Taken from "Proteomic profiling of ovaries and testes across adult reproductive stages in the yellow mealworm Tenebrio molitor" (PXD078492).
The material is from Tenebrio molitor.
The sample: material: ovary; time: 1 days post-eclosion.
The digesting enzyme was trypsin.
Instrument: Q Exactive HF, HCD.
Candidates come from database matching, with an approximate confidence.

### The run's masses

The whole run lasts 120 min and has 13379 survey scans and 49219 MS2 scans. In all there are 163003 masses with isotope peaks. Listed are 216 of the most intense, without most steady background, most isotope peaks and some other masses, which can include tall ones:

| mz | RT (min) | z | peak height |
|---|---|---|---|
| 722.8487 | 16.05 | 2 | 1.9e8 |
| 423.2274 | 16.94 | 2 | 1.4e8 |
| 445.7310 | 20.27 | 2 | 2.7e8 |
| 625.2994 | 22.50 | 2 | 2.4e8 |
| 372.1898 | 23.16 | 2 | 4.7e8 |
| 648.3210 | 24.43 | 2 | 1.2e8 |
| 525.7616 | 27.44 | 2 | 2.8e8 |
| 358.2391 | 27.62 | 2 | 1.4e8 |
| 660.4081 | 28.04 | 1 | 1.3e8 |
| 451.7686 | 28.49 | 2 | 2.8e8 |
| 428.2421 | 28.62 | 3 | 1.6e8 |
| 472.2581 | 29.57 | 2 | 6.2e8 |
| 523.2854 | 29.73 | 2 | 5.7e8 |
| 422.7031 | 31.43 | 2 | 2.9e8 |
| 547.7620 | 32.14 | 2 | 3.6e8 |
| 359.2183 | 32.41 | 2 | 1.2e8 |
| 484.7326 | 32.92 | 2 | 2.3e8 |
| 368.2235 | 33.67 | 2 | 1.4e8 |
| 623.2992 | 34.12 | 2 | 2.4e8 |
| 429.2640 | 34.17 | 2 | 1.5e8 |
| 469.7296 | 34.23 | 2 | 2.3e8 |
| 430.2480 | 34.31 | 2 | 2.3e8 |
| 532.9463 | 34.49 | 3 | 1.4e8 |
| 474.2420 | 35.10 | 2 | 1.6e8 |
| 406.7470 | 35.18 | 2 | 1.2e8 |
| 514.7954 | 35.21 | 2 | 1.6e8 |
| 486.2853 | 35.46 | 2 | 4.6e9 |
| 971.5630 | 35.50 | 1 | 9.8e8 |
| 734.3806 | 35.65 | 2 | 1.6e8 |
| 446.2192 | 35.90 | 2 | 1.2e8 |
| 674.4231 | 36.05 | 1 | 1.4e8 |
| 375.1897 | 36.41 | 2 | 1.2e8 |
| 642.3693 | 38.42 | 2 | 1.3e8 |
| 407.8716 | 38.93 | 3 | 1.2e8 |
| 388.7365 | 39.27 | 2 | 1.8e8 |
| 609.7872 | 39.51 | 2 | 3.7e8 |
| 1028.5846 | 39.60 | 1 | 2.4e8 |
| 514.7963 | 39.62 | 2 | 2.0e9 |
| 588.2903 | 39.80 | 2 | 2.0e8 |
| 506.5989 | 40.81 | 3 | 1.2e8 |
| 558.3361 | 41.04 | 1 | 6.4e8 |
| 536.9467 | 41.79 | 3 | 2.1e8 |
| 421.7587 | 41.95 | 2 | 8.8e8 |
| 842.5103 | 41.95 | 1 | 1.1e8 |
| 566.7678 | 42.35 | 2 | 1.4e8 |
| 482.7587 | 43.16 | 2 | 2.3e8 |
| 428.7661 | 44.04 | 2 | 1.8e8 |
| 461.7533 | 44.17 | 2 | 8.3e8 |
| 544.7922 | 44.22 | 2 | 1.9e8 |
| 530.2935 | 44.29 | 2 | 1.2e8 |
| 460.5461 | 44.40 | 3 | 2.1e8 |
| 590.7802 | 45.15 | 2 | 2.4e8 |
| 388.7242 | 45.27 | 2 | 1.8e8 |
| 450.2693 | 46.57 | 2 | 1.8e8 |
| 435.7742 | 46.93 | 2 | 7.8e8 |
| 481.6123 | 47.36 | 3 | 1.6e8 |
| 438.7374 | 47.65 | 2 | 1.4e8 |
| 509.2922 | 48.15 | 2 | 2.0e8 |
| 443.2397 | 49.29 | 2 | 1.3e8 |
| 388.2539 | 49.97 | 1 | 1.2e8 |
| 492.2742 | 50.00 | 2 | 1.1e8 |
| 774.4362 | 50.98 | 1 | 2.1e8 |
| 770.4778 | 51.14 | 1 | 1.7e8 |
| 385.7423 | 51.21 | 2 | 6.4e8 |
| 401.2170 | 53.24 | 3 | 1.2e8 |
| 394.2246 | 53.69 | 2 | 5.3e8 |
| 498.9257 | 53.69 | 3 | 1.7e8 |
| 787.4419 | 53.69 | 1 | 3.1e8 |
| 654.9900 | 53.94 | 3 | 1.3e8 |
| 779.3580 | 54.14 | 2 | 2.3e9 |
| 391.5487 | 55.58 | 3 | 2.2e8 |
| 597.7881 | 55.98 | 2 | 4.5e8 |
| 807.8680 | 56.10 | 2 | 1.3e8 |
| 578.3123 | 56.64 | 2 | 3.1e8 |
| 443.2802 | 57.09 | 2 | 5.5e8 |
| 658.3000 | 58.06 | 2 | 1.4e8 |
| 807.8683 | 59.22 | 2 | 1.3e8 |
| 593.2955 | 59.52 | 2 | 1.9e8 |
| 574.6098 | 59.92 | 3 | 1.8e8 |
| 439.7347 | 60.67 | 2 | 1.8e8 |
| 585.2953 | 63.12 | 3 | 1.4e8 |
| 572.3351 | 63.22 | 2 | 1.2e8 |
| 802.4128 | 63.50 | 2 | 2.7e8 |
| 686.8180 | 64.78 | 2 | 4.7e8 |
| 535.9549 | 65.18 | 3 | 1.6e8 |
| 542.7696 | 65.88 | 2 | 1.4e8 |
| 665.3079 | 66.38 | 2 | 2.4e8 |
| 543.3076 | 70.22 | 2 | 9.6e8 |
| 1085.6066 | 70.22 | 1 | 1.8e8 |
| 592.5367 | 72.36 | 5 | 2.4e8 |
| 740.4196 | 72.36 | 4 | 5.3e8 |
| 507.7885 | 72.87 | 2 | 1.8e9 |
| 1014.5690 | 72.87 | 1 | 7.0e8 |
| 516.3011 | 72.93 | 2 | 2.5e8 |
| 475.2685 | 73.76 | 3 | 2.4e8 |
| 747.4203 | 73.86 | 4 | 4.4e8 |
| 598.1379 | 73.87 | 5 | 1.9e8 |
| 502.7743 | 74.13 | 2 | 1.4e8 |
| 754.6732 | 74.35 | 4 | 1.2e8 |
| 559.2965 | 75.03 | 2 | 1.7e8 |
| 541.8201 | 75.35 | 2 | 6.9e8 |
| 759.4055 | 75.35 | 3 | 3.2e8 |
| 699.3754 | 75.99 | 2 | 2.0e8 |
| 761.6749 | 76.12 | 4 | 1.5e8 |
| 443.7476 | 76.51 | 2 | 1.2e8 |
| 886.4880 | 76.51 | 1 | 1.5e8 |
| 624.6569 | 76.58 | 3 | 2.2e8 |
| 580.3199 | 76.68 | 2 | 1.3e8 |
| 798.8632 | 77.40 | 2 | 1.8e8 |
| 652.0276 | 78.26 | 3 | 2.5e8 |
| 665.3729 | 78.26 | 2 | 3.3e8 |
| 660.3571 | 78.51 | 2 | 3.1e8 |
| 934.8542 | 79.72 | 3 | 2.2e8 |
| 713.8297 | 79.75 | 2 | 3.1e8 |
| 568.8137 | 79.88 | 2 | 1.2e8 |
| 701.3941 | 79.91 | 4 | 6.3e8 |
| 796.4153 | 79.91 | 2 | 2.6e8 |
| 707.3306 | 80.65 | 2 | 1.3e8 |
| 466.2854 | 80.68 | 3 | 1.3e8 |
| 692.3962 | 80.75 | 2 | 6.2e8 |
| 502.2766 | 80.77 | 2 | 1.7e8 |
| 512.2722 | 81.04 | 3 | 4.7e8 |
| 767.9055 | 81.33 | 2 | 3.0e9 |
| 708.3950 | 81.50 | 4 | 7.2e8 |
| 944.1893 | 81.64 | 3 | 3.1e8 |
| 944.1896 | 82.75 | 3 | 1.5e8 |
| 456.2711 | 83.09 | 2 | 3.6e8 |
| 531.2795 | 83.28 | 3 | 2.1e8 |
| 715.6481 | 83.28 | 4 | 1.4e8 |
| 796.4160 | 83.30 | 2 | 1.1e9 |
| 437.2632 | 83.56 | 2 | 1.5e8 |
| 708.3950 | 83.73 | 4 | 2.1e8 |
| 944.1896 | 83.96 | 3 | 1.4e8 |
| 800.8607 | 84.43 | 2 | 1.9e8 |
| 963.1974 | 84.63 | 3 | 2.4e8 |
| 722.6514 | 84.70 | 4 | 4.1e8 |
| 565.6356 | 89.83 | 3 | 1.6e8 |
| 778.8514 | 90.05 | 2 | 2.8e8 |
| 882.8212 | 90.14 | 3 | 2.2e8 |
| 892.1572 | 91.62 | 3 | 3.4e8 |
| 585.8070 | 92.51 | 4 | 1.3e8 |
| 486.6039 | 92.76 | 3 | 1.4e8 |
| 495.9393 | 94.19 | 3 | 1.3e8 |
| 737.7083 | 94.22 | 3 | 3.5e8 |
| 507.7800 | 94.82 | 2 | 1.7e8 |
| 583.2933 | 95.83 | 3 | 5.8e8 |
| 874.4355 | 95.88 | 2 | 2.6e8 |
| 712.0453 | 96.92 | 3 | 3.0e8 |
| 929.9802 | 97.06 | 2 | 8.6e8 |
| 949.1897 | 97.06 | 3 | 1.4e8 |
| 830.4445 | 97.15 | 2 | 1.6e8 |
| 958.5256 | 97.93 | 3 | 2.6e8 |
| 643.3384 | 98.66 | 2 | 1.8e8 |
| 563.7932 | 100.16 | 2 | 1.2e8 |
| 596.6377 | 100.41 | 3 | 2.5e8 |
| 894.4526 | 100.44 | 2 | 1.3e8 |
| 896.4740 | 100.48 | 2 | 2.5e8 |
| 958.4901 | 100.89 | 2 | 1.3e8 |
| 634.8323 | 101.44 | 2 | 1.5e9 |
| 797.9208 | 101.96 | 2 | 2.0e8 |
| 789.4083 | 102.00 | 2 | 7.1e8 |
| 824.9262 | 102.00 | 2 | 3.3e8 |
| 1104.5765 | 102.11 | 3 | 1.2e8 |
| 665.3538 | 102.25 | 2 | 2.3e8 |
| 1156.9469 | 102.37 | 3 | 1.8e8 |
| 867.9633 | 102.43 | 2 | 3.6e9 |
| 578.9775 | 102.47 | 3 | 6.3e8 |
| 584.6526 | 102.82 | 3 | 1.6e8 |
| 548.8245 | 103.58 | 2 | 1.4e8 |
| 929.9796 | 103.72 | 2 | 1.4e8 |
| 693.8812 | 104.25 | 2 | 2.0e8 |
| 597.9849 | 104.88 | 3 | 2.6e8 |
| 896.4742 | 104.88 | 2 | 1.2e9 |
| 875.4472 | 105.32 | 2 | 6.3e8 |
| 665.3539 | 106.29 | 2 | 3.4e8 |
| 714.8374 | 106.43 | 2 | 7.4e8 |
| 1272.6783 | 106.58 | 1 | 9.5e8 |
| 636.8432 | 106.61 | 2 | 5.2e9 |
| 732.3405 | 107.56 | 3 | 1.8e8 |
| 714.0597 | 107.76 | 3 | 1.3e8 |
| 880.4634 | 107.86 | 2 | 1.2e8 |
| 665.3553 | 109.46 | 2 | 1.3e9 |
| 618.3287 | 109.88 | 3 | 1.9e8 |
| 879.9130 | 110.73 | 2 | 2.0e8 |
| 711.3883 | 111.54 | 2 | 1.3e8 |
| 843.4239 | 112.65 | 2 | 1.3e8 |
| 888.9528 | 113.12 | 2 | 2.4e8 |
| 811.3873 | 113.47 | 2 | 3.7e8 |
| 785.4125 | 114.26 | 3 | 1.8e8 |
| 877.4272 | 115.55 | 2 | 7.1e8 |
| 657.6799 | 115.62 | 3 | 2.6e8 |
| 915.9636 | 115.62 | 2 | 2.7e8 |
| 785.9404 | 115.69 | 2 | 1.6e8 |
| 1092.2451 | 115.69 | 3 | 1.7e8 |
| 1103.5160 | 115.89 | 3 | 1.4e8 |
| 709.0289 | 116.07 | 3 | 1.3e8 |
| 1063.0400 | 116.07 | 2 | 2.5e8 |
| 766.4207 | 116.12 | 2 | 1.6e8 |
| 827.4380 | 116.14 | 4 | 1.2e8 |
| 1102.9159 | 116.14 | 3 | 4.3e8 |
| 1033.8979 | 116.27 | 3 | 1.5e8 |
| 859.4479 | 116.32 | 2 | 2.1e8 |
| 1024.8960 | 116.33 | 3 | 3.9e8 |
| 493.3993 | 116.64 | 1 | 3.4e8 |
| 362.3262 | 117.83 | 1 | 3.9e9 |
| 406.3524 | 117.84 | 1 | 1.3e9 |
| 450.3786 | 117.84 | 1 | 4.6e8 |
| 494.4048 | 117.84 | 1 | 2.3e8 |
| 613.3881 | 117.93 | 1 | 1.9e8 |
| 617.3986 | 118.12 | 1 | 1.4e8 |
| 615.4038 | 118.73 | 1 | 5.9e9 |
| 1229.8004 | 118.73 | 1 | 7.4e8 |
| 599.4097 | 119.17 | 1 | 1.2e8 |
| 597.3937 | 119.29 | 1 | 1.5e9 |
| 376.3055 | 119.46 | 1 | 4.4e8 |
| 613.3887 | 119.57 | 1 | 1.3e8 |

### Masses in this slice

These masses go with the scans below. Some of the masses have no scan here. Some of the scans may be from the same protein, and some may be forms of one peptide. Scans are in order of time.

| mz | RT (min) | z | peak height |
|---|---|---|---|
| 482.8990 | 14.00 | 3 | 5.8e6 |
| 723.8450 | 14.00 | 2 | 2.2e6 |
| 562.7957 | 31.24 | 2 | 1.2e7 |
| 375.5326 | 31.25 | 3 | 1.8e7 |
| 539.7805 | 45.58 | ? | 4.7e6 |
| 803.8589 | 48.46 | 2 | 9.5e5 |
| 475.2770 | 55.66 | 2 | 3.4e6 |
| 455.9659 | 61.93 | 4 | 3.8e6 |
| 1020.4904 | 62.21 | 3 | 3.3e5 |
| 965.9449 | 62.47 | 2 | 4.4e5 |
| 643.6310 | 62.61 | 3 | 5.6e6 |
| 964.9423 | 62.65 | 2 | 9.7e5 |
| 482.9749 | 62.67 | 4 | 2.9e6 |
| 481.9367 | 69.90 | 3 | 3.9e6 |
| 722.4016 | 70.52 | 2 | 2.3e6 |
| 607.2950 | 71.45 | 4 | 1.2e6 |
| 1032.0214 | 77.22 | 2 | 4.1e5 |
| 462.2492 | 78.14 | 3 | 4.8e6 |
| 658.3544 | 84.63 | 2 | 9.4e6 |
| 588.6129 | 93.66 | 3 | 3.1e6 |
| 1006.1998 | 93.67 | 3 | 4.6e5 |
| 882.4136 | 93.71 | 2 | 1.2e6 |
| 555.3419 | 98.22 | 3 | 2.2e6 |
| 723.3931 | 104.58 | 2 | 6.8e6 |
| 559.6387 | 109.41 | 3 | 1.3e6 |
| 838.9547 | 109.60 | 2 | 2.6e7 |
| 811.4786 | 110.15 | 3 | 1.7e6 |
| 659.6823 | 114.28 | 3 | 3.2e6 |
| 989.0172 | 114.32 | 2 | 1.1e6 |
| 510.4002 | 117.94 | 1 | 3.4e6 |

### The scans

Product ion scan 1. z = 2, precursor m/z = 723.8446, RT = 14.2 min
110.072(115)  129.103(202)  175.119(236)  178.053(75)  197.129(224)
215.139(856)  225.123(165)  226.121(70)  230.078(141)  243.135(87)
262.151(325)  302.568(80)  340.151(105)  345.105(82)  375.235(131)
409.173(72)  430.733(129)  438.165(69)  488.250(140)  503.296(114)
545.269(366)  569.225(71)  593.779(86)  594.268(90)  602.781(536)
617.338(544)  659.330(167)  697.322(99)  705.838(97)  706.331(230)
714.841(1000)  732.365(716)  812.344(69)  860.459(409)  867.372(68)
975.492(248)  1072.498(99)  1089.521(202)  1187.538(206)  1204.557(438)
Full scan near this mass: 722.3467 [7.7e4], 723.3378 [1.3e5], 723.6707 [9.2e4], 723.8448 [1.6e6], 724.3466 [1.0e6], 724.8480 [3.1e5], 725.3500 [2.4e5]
Top candidate: EIDNDKDNQLSR
Match confidence: very strong
Lower-ranked matches: none
Source protein: peptidylprolyl isomerase (GEV33_013097, A0A8J6L2Y3)
Annotated peaks: 714.841: parent-H2O++, 215.139: a2, 732.365: y6, 617.338: y5, 602.781: y10++, 1204.557: y10, 860.459: y7, 545.269: y9++, 262.151: y2, 975.492: y8, 175.119: y1, 1187.538: y10-NH3, 1089.521: y9, 659.330: y11++, 225.123: b2-H2O, 230.078: DN internal, 488.250: y8++, 375.235: y3, 430.733: y7++, 503.296: y4, 340.151: b3-H2O, 697.322: b6-H2O, 1072.498: y9-NH3, 594.268: y10-NH3++, 243.135: b2, 593.779: y10-H2O++, 345.105: DND internal, 569.225: b5-H2O, 812.344: b7-H2O

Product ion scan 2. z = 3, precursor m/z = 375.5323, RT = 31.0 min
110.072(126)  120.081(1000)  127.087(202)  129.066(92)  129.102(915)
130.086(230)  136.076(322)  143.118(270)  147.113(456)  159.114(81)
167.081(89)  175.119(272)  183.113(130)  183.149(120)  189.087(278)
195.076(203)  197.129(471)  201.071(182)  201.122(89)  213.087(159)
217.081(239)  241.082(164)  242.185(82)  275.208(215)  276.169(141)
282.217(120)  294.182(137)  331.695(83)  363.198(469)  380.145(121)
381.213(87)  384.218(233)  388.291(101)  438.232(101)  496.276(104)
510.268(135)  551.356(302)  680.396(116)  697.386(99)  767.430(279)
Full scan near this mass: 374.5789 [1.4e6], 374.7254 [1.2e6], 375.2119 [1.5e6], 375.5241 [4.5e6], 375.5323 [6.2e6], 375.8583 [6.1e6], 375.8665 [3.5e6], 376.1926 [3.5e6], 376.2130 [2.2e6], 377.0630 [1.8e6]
Top candidate: EEVSEYLKK
Match confidence: very strong
Lower-ranked matches: none
Source protein: peptidylprolyl isomerase (GEV33_013097, A0A8J6L2Y3)
Annotated peaks: 129.102: y1-H2O, 147.113: y1, 136.076: imm. Y, 551.356: y4, 767.430: y6, 384.218: y6++, 130.086: y1-NH3, 275.208: y2, 241.082: b2-H2O, 380.145: SEY internal, 680.396: y5, 388.291: y3, 331.695: y5-H2O++

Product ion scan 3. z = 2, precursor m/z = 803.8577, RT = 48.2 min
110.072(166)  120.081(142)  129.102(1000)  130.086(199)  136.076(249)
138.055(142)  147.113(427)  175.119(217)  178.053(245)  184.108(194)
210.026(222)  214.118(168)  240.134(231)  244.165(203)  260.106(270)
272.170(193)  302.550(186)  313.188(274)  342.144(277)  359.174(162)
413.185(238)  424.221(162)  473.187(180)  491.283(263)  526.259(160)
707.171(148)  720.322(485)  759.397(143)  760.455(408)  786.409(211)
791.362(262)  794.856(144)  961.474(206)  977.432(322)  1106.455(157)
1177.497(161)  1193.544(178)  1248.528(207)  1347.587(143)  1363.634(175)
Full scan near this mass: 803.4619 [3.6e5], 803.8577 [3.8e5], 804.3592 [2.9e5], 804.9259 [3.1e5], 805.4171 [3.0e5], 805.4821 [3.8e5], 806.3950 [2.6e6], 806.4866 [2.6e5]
Top candidate: QMVAAEGEAPSEEMK
Match confidence: very strong
Lower-ranked matches: none
Source protein: peptidylprolyl isomerase (GEV33_013097, A0A8J6L2Y3)
Annotated peaks: 129.102: y1-H2O, 720.322: y6, 147.113: y1, 977.432: y9, 342.144: b3-NH3, 260.106: b2, 791.362: y7, 413.185: b4-NH3, 1248.528: y12, 130.086: y1-NH3, 359.174: b3, 1177.497: y11, 1106.455: y10, 794.856: parent-H2O++, 1347.587: y13

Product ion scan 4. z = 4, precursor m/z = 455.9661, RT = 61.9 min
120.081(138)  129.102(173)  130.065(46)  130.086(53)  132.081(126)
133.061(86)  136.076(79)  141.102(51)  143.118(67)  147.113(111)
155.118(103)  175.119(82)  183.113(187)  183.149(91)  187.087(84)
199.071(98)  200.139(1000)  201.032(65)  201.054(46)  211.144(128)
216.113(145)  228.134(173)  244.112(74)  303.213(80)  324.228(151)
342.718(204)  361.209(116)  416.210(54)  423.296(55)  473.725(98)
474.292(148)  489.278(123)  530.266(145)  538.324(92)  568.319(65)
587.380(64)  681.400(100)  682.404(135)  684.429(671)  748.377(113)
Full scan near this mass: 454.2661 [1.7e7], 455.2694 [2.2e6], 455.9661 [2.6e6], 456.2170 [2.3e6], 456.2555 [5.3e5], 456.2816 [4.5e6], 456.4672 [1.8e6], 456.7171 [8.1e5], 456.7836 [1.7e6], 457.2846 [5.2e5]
Top candidate: [+57.0215]-GWDQGLLDMC[+57.0215]VGEKR
Match confidence: very weak
Lower-ranked matches: GWDQGLLD[+57.0215]MC[+57.0215]VGEKR - very weak; GWD[+57.0215]QGLLDMC[+57.0215]VGEKR - very weak; GWDQGLLDM[+57.0215]C[+57.0215]VGEKR - very weak
Source protein: peptidylprolyl isomerase (GEV33_013097, A0A8J6L2Y3), if the peptide is right
Annotated peaks (best match): 489.278: y4, 748.377: y6, 175.119: y1, 303.213: y2

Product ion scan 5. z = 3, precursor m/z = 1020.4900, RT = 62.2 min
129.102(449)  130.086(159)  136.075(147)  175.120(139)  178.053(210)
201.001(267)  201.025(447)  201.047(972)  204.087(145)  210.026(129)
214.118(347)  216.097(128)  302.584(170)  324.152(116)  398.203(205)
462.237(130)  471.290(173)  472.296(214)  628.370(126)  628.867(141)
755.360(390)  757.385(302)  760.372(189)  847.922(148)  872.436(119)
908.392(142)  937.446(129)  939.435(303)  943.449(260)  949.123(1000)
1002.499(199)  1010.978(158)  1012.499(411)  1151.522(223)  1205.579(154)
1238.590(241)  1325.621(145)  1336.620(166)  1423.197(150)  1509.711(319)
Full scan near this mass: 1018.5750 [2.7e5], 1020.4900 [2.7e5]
Top candidate: VNPPEIN[+0.9840]GETTPDGKPSSPEPSAPQAANEK
Match confidence: very weak
Lower-ranked matches: VNPPEINGETTPDGKPSSPEPSAPQAANEK selected as M+1 - very weak
Source protein: Endophilin-A (GEV33_002876, A0A8J6HSF8), if the peptide is right
Annotated peaks (best match): 129.102: y1-H2O, 1012.499: y10, 755.360: y15++, 214.118: b2, 1509.711: y15, 757.385: y7, 1238.590: y12, 398.203: PDGK internal, 130.086: y1-NH3, 847.922: y17++, 1325.621: y13, 324.152: PPE internal

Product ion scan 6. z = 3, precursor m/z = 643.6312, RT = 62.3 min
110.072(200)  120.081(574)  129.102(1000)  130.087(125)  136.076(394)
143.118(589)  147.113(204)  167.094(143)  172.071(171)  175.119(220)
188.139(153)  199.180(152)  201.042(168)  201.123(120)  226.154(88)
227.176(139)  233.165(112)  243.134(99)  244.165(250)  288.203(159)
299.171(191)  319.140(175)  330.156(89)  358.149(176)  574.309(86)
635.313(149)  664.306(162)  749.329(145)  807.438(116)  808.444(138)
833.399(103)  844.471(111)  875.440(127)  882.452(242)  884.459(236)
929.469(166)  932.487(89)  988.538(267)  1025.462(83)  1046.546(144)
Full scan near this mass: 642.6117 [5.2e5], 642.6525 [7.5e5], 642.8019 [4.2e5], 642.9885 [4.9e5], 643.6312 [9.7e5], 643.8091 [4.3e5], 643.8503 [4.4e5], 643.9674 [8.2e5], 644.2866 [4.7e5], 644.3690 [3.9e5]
Top candidate: NGFISHDEFSGPKHDEL
Match confidence: weak
Lower-ranked matches: none
Source protein: peptidylprolyl isomerase (GEV33_013097, A0A8J6L2Y3), if the peptide is right
Annotated peaks: 120.081: imm. F, 110.072: imm. H, 319.140: b3, 172.071: b2, 749.329: y13++, 243.134: y2-H2O

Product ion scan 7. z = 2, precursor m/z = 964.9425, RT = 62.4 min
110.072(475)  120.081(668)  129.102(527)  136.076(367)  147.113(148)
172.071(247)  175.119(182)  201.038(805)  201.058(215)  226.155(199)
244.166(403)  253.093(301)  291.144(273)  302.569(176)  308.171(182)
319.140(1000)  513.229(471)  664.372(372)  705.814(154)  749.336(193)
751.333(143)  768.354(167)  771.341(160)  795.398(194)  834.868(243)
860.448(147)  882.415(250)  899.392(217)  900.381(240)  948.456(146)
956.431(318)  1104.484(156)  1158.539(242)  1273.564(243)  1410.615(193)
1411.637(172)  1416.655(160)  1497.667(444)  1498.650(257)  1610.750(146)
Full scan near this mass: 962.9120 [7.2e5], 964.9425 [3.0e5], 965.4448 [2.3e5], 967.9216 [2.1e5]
Top candidate: NGFISHDEFSGPKHDEL
Match confidence: very strong
Lower-ranked matches: none
Source protein: peptidylprolyl isomerase (GEV33_013097, A0A8J6L2Y3)
Annotated peaks: 319.140: b3, 120.081: imm. F, 110.072: imm. H, 513.229: y4, 1497.667: y13, 956.431: parent-NH3++, 253.093: HD internal, 291.144: a3, 172.071: b2, 1273.564: y11, 834.868: b15++, 1158.539: y10, 900.381: b8, 899.392: b16++, 226.155: PK internal, 795.398: y7, 1410.615: y12, 749.336: y13++, 768.354: b14-H2O++, 771.341: b7, 1416.655: b13, 705.814: y12++, 1610.750: y14

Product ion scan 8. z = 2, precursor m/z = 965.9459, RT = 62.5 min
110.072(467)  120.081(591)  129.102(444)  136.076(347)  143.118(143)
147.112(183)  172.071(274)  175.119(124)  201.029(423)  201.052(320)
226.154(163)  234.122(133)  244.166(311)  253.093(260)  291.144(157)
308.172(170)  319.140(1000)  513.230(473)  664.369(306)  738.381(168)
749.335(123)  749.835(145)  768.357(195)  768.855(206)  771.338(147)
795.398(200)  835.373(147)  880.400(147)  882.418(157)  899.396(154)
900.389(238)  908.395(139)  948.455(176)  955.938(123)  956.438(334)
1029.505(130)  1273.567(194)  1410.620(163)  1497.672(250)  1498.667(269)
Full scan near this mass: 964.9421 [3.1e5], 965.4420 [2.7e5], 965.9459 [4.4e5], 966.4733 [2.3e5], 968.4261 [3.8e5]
Top candidate: NGFISHDEFSGPKHDEL selected as M+2
Match confidence: very strong
Lower-ranked matches: none
Source protein: peptidylprolyl isomerase (GEV33_013097, A0A8J6L2Y3)
Annotated peaks: 319.140: b3, 120.081: imm. F, 513.230: y4, 110.072: imm. H, 956.438: parent-NH3++, 172.071: b2, 1498.667: y13 isotope, 253.093: HD internal, 1497.672: y13, 900.389: b8, 768.855: b14-NH3++, 795.398: y7, 768.357: b14-H2O++, 1273.567: y11, 738.381: y6, 226.154: PK internal, 1410.620: y12, 291.144: a3, 882.418: y8, 899.396: b16++, 771.338: b7, 749.835: y13++ isotope, 1029.505: y9, 749.335: y13++, 955.938: parent-H2O++

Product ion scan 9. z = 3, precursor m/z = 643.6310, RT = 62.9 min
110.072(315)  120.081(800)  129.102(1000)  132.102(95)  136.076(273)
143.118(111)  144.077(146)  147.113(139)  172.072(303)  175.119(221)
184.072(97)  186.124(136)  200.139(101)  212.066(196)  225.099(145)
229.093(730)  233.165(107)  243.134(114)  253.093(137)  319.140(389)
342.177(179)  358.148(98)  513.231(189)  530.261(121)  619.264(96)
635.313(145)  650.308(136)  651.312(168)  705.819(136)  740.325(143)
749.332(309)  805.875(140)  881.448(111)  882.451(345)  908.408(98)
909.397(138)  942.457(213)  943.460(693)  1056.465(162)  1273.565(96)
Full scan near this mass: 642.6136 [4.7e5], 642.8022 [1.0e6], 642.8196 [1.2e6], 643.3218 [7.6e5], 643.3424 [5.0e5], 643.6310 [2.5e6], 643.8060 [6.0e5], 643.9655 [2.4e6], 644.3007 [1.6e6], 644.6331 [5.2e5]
The same neutral mass as scan 7, at another charge. Shared peaks include scan 7's b2, b3, y4, y11, y12++ and y13++.
Top candidate: NGFISHDEFSGPKHDEL
Match confidence: strong
Lower-ranked matches: none
Source protein: peptidylprolyl isomerase (GEV33_013097, A0A8J6L2Y3)
Annotated peaks: 120.081: imm. F, 319.140: b3, 110.072: imm. H, 749.332: y13++, 172.072: b2, 513.231: y4, 144.077: a2, 740.325: y13-H2O++, 805.875: y14++, 705.819: y12++, 243.134: y2-H2O, 1273.565: y11, 132.102: y1

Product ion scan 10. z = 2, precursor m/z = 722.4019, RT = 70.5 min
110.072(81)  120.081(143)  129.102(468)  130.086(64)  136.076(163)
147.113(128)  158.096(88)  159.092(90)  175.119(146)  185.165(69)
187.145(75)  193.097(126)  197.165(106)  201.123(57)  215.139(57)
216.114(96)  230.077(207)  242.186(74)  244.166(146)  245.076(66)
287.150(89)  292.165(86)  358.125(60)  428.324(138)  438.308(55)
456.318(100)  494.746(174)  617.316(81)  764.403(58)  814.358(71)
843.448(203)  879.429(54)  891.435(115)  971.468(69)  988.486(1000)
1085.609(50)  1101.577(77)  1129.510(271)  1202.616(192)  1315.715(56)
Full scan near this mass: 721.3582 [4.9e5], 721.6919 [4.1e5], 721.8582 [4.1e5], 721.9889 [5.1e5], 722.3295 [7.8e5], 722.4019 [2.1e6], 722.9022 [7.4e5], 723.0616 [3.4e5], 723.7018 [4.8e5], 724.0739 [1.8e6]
Top candidate: KLTIPPNLGYGDR
Match confidence: very strong
Lower-ranked matches: none
Source protein: peptidylprolyl isomerase (GEV33_013097, A0A8J6L2Y3)
Annotated peaks: 988.486: y9, 1202.616: y11, 494.746: y9++, 136.076: imm. Y, 175.119: y1, 428.324: a4, 891.435: y8, 456.318: b4, 1101.577: y10, 187.145: LT-CO internal, 242.186: b2, 971.468: y9-NH3, 215.139: LT internal, 1315.715: y12, 438.308: b4-H2O

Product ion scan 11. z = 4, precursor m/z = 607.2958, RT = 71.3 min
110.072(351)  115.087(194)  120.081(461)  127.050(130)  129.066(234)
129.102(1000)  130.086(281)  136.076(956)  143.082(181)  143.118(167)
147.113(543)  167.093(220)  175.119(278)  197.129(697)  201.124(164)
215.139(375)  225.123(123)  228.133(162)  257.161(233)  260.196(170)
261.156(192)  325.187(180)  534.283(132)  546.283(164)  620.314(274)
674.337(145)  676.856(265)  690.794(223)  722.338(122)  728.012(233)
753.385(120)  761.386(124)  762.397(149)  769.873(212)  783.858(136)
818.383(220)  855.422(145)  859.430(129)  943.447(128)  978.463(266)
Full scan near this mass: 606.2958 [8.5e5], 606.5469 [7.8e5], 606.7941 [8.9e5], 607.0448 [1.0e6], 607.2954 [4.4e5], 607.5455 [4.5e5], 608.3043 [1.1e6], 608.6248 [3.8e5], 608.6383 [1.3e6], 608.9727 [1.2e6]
Top candidate: EIDNDKDNQLSREEVSEYLK selected as M+2
Match confidence: strong
Lower-ranked matches: none
Source protein: peptidylprolyl isomerase (GEV33_013097, A0A8J6L2Y3)
Annotated peaks: 129.102: y1-H2O, 136.076: imm. Y, 147.113: y1, 215.139: a2, 130.086: y1-NH3, 620.314: y10++, 676.856: y11++, 728.012: y18+++, 260.196: y2, 855.422: y14++, 225.123: b2-H2O

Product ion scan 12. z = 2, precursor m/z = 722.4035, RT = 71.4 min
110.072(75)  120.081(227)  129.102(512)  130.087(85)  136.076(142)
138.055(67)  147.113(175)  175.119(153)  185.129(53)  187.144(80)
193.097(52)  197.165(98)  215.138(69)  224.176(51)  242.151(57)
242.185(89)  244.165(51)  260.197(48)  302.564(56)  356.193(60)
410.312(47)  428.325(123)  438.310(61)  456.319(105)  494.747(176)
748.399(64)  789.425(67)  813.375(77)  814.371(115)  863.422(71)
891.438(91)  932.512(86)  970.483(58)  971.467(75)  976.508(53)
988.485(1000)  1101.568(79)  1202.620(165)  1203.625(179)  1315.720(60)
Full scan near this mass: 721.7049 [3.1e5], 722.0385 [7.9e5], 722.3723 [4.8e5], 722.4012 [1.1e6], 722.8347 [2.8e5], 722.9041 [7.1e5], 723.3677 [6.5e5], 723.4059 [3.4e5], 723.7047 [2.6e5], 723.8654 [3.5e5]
Same precursor as scan 10. Recurring here: scan 10's b2, b4, y1, y8, y9, y9++, y10 and y11.
Top candidate: KLTIPPNLGYGDR
Match confidence: very strong
Lower-ranked matches: none
Source protein: peptidylprolyl isomerase (GEV33_013097, A0A8J6L2Y3)
Annotated peaks: 988.485: y9, 1203.625: y11 isotope, 494.747: y9++, 1202.620: y11, 175.119: y1, 136.076: imm. Y, 428.325: a4, 456.319: b4, 891.438: y8, 242.185: b2, 187.144: LT-CO internal, 1101.568: y10, 971.467: y9-NH3, 215.138: LT internal, 438.310: b4-H2O, 970.483: y9-H2O, 224.176: b2-H2O

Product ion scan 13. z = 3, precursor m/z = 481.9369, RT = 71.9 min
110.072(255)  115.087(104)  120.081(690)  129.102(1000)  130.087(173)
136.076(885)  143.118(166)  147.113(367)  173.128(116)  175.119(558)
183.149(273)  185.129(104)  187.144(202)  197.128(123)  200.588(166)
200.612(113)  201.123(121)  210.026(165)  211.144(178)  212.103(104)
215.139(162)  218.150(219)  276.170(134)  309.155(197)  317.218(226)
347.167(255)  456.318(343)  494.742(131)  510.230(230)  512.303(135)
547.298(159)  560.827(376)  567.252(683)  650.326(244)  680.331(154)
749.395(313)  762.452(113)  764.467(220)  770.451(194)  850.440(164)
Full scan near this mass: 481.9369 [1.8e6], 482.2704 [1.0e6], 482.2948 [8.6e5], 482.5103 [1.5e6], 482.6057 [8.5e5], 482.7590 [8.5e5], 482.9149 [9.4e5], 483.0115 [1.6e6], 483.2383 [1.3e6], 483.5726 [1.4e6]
Same neutral mass as scan 10, at another charge. Recurring here: scan 10's b4, y1 and y9++.
Top candidate: KLTIPPNLGYGDR
Match confidence: very strong
Lower-ranked matches: none
Source protein: peptidylprolyl isomerase (GEV33_013097, A0A8J6L2Y3)
Annotated peaks: 136.076: imm. Y, 567.252: y5, 175.119: y1, 456.318: b4, 347.167: y3, 510.230: y4, 764.467: b7, 309.155: PPN internal, 680.331: y6, 494.742: y9++

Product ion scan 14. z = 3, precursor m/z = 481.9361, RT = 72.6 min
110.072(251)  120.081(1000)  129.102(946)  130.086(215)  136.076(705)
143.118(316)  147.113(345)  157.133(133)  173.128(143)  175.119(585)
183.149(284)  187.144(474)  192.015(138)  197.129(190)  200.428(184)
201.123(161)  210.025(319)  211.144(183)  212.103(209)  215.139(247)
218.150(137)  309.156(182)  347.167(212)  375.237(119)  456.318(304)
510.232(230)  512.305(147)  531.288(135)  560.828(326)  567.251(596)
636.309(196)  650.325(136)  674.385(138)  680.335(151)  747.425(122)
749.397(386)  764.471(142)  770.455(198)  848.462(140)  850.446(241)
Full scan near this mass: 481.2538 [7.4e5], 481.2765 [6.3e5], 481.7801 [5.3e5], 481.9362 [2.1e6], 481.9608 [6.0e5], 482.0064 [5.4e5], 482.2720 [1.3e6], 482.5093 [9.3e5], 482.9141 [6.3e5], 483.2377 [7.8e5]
Same precursor as scan 13. The peaks in common include scan 13's b4, b7, y1, y3, y4, y5 and y6.
Top candidate: KLTIPPNLGYGDR
Match confidence: very strong
Lower-ranked matches: none
Source protein: peptidylprolyl isomerase (GEV33_013097, A0A8J6L2Y3)
Annotated peaks: 136.076: imm. Y, 567.251: y5, 175.119: y1, 456.318: b4, 510.232: y4, 347.167: y3, 309.156: PPN internal, 680.335: y6, 764.471: b7

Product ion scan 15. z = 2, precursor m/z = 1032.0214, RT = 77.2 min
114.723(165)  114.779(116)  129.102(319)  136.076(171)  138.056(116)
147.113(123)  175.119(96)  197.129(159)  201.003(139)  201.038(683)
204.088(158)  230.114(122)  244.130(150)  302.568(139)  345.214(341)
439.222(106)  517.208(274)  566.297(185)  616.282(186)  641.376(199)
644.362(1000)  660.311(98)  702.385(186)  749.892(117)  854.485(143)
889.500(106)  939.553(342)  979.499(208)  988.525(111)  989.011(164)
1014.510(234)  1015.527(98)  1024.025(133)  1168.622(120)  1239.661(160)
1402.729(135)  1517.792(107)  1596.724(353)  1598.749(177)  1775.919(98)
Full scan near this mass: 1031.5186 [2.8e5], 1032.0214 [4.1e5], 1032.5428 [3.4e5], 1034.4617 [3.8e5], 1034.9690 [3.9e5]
Top candidate: SETTQLYANDPVVPTTPTK selected as M+1
Match confidence: strong
Lower-ranked matches: none
Source protein: Endophilin-A (GEV33_002876, A0A8J6HSF8)
Annotated peaks: 644.362: y6, 939.553: y9, 345.214: y3, 129.102: y1-H2O, 979.499: y18-NH3++, 136.076: imm. Y, 1239.661: y12, 1402.729: y13, 147.113: y1, 1168.622: y11, 749.892: y14-NH3++

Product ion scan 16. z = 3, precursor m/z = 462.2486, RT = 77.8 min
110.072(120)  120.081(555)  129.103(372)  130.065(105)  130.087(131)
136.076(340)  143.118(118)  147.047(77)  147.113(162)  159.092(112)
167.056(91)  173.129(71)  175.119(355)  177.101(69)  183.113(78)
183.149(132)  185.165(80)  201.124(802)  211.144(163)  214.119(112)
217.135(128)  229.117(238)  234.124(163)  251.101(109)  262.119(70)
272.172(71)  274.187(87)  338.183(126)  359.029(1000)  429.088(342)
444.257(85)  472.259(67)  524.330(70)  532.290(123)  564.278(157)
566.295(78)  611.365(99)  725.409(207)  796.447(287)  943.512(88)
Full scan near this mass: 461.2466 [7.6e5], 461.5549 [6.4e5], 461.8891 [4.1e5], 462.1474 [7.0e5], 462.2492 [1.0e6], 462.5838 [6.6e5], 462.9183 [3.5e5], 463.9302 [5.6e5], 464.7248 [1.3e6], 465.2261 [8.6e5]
Top candidate: no confident match

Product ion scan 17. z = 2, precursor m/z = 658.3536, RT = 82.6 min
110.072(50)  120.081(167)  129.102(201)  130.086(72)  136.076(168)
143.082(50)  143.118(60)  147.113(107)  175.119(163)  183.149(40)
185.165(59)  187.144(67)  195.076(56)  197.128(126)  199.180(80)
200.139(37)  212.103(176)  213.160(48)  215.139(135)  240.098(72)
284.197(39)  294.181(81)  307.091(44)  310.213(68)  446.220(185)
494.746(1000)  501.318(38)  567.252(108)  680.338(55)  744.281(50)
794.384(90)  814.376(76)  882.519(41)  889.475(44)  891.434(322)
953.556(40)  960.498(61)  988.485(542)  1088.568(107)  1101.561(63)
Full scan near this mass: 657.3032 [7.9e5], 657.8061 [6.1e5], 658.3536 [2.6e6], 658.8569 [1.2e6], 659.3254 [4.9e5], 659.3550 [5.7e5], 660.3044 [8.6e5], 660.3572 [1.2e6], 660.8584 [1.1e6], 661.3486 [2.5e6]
Compared with scan 14, the neutral mass is about 128.09 Da lighter. The peaks in common include scan 14's y1, y5 and y6.
Top candidate: LTIPPNLGYGDR
Match confidence: very strong
Lower-ranked matches: none
Source protein: peptidylprolyl isomerase (GEV33_013097, A0A8J6L2Y3)
Annotated peaks: 494.746: y9++, 988.485: y9, 891.434: y8, 446.220: y8++, 212.103: PN internal, 136.076: imm. Y, 175.119: y1, 215.139: b2, 197.128: b2-H2O, 567.252: y5, 794.384: y7, 310.213: b3-H2O, 187.144: a2, 1101.561: y10, 680.338: y6

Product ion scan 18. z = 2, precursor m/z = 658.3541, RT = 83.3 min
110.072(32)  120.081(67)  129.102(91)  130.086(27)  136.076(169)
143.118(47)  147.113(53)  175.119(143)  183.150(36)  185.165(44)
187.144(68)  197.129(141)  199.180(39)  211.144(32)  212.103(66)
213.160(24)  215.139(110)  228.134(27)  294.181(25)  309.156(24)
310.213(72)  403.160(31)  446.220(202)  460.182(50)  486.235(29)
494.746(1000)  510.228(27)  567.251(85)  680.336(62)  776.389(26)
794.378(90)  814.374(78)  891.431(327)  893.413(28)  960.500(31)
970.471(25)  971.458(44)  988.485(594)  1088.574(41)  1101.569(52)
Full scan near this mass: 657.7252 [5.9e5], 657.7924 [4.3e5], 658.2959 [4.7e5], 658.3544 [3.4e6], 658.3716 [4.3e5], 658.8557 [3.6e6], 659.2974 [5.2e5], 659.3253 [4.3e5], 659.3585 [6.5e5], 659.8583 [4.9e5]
The same precursor as scan 17. The peaks in common include that scan's y5, y6, y7, y8, y8++, y9, y9++ and y10.
Top candidate: LTIPPNLGYGDR
Match confidence: very strong
Lower-ranked matches: none
Source protein: peptidylprolyl isomerase (GEV33_013097, A0A8J6L2Y3)
Annotated peaks: 494.746: y9++, 988.485: y9, 891.431: y8, 446.220: y8++, 136.076: imm. Y, 175.119: y1, 197.129: b2-H2O, 215.139: b2, 794.378: y7, 567.251: y5, 310.213: b3-H2O, 187.144: a2, 212.103: PN internal, 680.336: y6, 1101.569: y10, 971.458: y9-NH3, 183.150: IP-CO internal, 211.144: IP internal, 486.235: y9-NH3++, 228.134: NL internal, 510.228: y4, 970.471: y9-H2O, 309.156: PPN internal

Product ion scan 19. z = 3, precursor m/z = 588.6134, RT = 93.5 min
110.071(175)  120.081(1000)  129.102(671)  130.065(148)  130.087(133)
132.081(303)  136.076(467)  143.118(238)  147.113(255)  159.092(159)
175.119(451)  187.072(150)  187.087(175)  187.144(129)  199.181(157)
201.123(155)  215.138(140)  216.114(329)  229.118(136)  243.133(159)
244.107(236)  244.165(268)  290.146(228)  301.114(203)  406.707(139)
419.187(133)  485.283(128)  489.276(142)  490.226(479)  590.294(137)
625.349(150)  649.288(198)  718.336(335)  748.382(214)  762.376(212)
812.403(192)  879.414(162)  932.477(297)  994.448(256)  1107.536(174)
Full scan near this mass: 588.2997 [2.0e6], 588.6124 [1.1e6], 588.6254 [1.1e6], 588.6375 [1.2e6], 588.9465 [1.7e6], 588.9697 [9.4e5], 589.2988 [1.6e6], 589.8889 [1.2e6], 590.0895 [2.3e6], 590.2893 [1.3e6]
Top candidate: GWDQGLLDMC[+57.0215]VGEKR
Match confidence: very strong
Lower-ranked matches: none
Source protein: peptidylprolyl isomerase (GEV33_013097, A0A8J6L2Y3)
Annotated peaks: 175.119: y1, 216.114: a2, 994.448: y8, 244.107: b2, 748.382: y6, 301.114: DQG internal, 1107.536: y9, 879.414: y7, 159.092: imm. W, 489.276: y4
Probable second peptide in the scan: KLAFVEDELEVAEDR/3 at m/z 588.30, with 290.146: y2, 419.187: y3, 490.226: y4, 718.336: y6, 932.477: b8

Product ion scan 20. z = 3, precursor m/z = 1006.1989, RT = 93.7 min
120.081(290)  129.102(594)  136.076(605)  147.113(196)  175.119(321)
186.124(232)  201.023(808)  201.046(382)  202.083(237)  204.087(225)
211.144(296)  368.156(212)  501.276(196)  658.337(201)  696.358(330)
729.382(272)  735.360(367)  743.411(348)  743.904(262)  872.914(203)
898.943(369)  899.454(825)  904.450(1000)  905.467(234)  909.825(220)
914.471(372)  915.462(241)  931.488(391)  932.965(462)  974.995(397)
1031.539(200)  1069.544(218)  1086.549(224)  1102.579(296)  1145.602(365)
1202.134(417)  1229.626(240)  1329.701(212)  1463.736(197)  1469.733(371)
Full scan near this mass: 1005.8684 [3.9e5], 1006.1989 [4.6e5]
Top candidate: NSSPLILNNISPITSPHPEDLSQSPTKK selected as M+2
Match confidence: strong
Lower-ranked matches: none
Source protein: Endophilin-A (GEV33_002876, A0A8J6HSF8)
Annotated peaks: 129.102: y1-H2O, 1202.134: y22++, 974.995: y18++, 931.488: y17++, 1145.602: y21++, 1229.626: y11, 202.083: b2, 368.156: b4-H2O, 1031.539: y19++, 1463.736: y13, 147.113: y1

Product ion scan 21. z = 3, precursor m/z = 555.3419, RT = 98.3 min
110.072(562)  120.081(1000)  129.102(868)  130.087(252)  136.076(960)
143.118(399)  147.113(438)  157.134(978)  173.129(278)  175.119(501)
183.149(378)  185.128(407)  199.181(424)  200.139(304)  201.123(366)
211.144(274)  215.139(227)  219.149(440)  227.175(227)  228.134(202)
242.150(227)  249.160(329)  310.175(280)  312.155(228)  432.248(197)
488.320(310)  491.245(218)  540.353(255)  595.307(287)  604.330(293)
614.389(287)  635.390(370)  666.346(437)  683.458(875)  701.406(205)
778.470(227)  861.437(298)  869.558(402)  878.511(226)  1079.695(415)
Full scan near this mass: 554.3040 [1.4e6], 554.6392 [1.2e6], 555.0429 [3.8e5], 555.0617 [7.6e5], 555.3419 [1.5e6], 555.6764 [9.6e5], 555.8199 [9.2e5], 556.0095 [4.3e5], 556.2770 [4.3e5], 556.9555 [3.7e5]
Top candidate: AIETVAPISVPGLLKR
Match confidence: strong
Lower-ranked matches: none
Source protein: long-chain-fatty-acid--CoA ligase (GEV33_003656, A0A8J6HRX1)
Annotated peaks: 157.134: a2, 683.458: y6, 175.119: y1, 1079.695: y10, 185.128: b2, 869.558: y8, 200.139: y3-NH3++, 540.353: y10++

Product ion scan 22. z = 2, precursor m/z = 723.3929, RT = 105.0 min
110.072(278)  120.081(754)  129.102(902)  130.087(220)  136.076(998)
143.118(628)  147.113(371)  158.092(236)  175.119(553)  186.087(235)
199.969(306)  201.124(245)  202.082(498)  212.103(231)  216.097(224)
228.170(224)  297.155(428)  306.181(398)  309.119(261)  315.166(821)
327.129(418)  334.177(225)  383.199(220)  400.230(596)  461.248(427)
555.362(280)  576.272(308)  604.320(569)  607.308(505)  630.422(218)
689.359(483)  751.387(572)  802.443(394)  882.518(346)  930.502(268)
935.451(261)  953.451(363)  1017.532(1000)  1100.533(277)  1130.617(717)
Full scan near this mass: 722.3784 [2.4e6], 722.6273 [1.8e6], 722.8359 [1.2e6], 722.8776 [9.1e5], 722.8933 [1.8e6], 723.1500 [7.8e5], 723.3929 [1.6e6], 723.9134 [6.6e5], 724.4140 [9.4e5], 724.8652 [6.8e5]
Top candidate: no confident match

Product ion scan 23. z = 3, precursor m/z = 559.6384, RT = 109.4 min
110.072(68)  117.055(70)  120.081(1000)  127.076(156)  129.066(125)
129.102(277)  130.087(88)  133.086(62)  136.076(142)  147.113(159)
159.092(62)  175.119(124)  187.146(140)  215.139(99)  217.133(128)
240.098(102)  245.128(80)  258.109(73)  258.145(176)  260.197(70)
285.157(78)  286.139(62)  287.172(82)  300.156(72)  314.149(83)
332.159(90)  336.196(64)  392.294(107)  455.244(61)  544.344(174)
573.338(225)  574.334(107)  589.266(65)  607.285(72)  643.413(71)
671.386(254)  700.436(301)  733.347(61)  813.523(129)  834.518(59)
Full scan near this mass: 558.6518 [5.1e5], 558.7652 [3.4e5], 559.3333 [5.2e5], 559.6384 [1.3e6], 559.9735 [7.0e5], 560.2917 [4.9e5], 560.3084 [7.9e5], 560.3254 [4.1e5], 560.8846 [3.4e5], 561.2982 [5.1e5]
Top candidate: EQPFSFQLGVGQVIK
Match confidence: very strong
Lower-ranked matches: none
Source protein: peptidylprolyl isomerase (GEV33_013097, A0A8J6L2Y3)
Annotated peaks: 120.081: imm. F, 700.436: y7, 129.102: y1-H2O, 544.344: y5, 147.113: y1, 813.523: y8, 217.133: PF-CO internal, 240.098: b2-H2O, 332.159: PFS internal, 130.087: y1-NH3, 314.149: PFS-H2O internal, 245.128: PF internal, 285.157: VGQ internal, 258.109: b2, 607.285: PFSFQ internal, 643.413: y6, 260.197: y2, 589.266: b5

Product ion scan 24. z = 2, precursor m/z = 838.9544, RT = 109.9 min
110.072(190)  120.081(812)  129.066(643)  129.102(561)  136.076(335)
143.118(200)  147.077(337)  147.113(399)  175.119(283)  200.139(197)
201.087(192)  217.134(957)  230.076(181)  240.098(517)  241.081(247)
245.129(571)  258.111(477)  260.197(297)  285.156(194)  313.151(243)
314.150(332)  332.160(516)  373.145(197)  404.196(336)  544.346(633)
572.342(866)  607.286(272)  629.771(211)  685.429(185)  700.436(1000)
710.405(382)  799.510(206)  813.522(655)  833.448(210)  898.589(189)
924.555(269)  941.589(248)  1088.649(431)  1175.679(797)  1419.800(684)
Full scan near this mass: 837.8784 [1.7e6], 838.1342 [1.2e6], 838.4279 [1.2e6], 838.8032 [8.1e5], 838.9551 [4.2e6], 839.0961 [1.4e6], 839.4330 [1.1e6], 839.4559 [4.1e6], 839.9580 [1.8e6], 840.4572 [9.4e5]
The same neutral mass as scan 23, at another charge and at about the same time. Recurring here: that scan's b2, y1, y2, y5, y7 and y8.
Top candidate: EQPFSFQLGVGQVIK
Match confidence: very strong
Lower-ranked matches: none
Source protein: peptidylprolyl isomerase (GEV33_013097, A0A8J6L2Y3)
Annotated peaks: 700.436: y7, 217.134: PF-CO internal, 120.081: imm. F, 1175.679: y11, 1419.800: y13, 813.522: y8, 544.346: y5, 245.129: PF internal, 129.102: y1-H2O, 240.098: b2-H2O, 332.160: PFS internal, 258.111: b2, 1088.649: y10, 147.113: y1, 710.405: y13++, 314.150: PFS-H2O internal, 260.197: y2, 607.286: PFSFQ internal, 924.555: y9-NH3, 241.081: b2-NH3, 285.156: VGQ internal

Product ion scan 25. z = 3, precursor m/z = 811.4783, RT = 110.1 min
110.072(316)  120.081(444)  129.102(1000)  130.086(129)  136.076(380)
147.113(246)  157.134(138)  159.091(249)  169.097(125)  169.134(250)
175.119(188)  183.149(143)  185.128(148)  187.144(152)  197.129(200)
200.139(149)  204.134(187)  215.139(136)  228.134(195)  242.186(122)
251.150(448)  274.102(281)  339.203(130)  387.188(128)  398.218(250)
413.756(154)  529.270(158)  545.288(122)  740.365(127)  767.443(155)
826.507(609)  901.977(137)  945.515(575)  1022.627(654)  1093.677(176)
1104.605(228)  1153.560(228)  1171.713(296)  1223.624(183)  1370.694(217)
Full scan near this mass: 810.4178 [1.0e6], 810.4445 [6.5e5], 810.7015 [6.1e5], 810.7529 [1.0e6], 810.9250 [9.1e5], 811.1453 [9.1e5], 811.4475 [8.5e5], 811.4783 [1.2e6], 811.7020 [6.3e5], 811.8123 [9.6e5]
Top candidate: LKELIITAGGENVAPVPIEQLVK selected as M+1
Match confidence: weak
Lower-ranked matches: none
Source protein: long-chain-fatty-acid--CoA ligase (GEV33_003656, A0A8J6HRX1), if the peptide is right
Annotated peaks: 129.102: y1-H2O, 1022.627: y9, 826.507: y7, 147.113: y1, 1093.677: y10, 413.756: y7++, 130.086: y1-NH3, 242.186: b2

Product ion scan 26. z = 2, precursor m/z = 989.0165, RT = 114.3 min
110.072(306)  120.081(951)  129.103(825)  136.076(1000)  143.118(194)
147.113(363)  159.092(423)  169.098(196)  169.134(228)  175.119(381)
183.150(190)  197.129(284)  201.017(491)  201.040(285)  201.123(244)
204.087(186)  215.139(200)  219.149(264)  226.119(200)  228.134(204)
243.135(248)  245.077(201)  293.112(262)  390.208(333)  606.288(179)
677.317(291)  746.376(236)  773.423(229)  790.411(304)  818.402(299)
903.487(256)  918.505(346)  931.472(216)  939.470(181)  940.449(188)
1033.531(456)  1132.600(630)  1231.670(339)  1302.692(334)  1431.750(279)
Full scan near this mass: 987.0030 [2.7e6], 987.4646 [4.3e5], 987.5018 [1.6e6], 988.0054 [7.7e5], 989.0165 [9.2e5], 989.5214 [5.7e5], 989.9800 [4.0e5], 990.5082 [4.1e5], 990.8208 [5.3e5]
Top candidate: VFGELEAVVDKLATDSQR
Match confidence: very strong
Lower-ranked matches: none
Source protein: Endophilin-A (GEV33_002876, A0A8J6HSF8)
Annotated peaks: 120.081: imm. F, 1132.600: y10, 1033.531: y9, 175.119: y1, 918.505: y8, 1231.670: y11, 390.208: y3, 790.411: y7, 677.317: y6, 1431.750: y13, 219.149: a2, 243.135: EL internal, 746.376: b7, 215.139: EL-CO internal, 606.288: y5

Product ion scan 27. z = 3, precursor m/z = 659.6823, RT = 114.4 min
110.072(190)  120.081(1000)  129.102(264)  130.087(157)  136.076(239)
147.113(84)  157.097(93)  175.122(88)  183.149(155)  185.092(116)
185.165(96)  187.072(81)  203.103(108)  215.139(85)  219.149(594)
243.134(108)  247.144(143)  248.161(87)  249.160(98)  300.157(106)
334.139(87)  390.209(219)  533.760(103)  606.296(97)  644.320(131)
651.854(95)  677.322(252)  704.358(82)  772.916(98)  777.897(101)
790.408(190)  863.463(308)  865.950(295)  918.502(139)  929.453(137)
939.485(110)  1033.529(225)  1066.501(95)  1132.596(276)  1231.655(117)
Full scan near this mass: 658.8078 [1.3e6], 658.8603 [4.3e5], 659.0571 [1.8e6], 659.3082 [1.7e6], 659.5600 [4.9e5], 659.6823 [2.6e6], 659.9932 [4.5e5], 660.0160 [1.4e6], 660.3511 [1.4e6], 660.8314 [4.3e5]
The same neutral mass as scan 26, at another charge and at about the same time. Recurring here: scan 26's y1, y3, y6, y7, y8, y9, y10 and y11.
Top candidate: VFGELEAVVDKLATDSQR
Match confidence: very strong
Lower-ranked matches: none
Source protein: Endophilin-A (GEV33_002876, A0A8J6HSF8)
Annotated peaks: 120.081: imm. F, 219.149: a2, 865.950: y16++, 1132.596: y10, 677.322: y6, 1033.529: y9, 390.209: y3, 790.408: y7, 247.144: b2, 918.502: y8, 1231.655: y11, 939.485: y17++, 243.134: EL internal, 300.157: GEL internal, 772.916: y14++, 651.854: y12++, 175.122: y1, 334.139: FGE internal, 215.139: EL-CO internal, 187.072: GE internal

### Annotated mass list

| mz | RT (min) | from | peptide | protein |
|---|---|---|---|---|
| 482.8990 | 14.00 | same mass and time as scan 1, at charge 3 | EIDNDKDNQLSR | peptidylprolyl isomerase (A0A8J6L2Y3) |
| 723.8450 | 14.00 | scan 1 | EIDNDKDNQLSR | peptidylprolyl isomerase (A0A8J6L2Y3) |
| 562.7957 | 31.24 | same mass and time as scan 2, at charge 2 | EEVSEYLKK | peptidylprolyl isomerase (A0A8J6L2Y3) |
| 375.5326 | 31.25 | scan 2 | EEVSEYLKK | peptidylprolyl isomerase (A0A8J6L2Y3) |
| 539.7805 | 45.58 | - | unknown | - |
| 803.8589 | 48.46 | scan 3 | QMVAAEGEAPSEEMK | peptidylprolyl isomerase (A0A8J6L2Y3) |
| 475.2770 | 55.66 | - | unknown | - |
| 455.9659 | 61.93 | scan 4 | [+57.0215]-GWDQGLLDMC[+57.0215]VGEKR (only a guess) | peptidylprolyl isomerase (A0A8J6L2Y3), if the peptide is right |
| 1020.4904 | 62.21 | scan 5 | VNPPEIN[+0.9840]GETTPDGKPSSPEPSAPQAANEK (only a guess) | Endophilin-A (A0A8J6HSF8), if the peptide is right |
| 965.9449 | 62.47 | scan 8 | NGFISHDEFSGPKHDEL selected as M+2 | peptidylprolyl isomerase (A0A8J6L2Y3) |
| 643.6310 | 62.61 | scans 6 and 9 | NGFISHDEFSGPKHDEL | peptidylprolyl isomerase (A0A8J6L2Y3) |
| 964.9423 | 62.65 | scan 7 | NGFISHDEFSGPKHDEL | peptidylprolyl isomerase (A0A8J6L2Y3) |
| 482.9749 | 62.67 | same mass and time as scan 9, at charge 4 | NGFISHDEFSGPKHDEL | peptidylprolyl isomerase (A0A8J6L2Y3) |
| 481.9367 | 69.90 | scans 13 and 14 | KLTIPPNLGYGDR | peptidylprolyl isomerase (A0A8J6L2Y3) |
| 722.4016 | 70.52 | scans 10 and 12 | KLTIPPNLGYGDR | peptidylprolyl isomerase (A0A8J6L2Y3) |
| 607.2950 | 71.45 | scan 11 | EIDNDKDNQLSREEVSEYLK selected as M+2 | peptidylprolyl isomerase (A0A8J6L2Y3) |
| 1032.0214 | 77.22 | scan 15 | SETTQLYANDPVVPTTPTK selected as M+1 | Endophilin-A (A0A8J6HSF8) |
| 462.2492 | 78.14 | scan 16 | unknown | - |
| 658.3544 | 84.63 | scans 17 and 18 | LTIPPNLGYGDR | peptidylprolyl isomerase (A0A8J6L2Y3) |
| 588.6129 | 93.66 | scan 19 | GWDQGLLDMC[+57.0215]VGEKR | peptidylprolyl isomerase (A0A8J6L2Y3) |
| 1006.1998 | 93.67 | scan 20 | NSSPLILNNISPITSPHPEDLSQSPTKK selected as M+2 | Endophilin-A (A0A8J6HSF8) |
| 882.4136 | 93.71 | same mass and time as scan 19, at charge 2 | GWDQGLLDMC[+57.0215]VGEKR | peptidylprolyl isomerase (A0A8J6L2Y3) |
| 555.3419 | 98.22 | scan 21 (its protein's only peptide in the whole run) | AIETVAPISVPGLLKR | long-chain-fatty-acid--CoA ligase (A0A8J6HRX1) (rests on one peptide) |
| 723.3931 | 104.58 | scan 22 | unknown | - |
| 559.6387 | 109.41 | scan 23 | EQPFSFQLGVGQVIK | peptidylprolyl isomerase (A0A8J6L2Y3) |
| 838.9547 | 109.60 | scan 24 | EQPFSFQLGVGQVIK | peptidylprolyl isomerase (A0A8J6L2Y3) |
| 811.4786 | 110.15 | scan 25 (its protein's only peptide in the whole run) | LKELIITAGGENVAPVPIEQLVK selected as M+1 (uncertain) | long-chain-fatty-acid--CoA ligase (A0A8J6HRX1), if the peptide is right (rests on one peptide) |
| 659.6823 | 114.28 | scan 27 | VFGELEAVVDKLATDSQR | Endophilin-A (A0A8J6HSF8) |
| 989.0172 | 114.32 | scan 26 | VFGELEAVVDKLATDSQR | Endophilin-A (A0A8J6HSF8) |
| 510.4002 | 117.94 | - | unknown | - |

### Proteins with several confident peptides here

- Scans 1, 2, 3, 7, 8, 9, 10, 11, 12, 13, 14, 17, 18, 19, 23 and 24: 9 peptides of peptidylprolyl isomerase (GEV33_013097, A0A8J6L2Y3). These scans cover residues 324-366, 399-434 and 456-472 of its 472 residues. Scans 4 and 6 may belong here too.
- Scans 15, 20, 26 and 27: 3 peptides of Endophilin-A (GEV33_002876, A0A8J6HSF8). These scans cover residues 223-240, 260-287 and 292-310 of its 456 residues. Scan 5 may belong here too.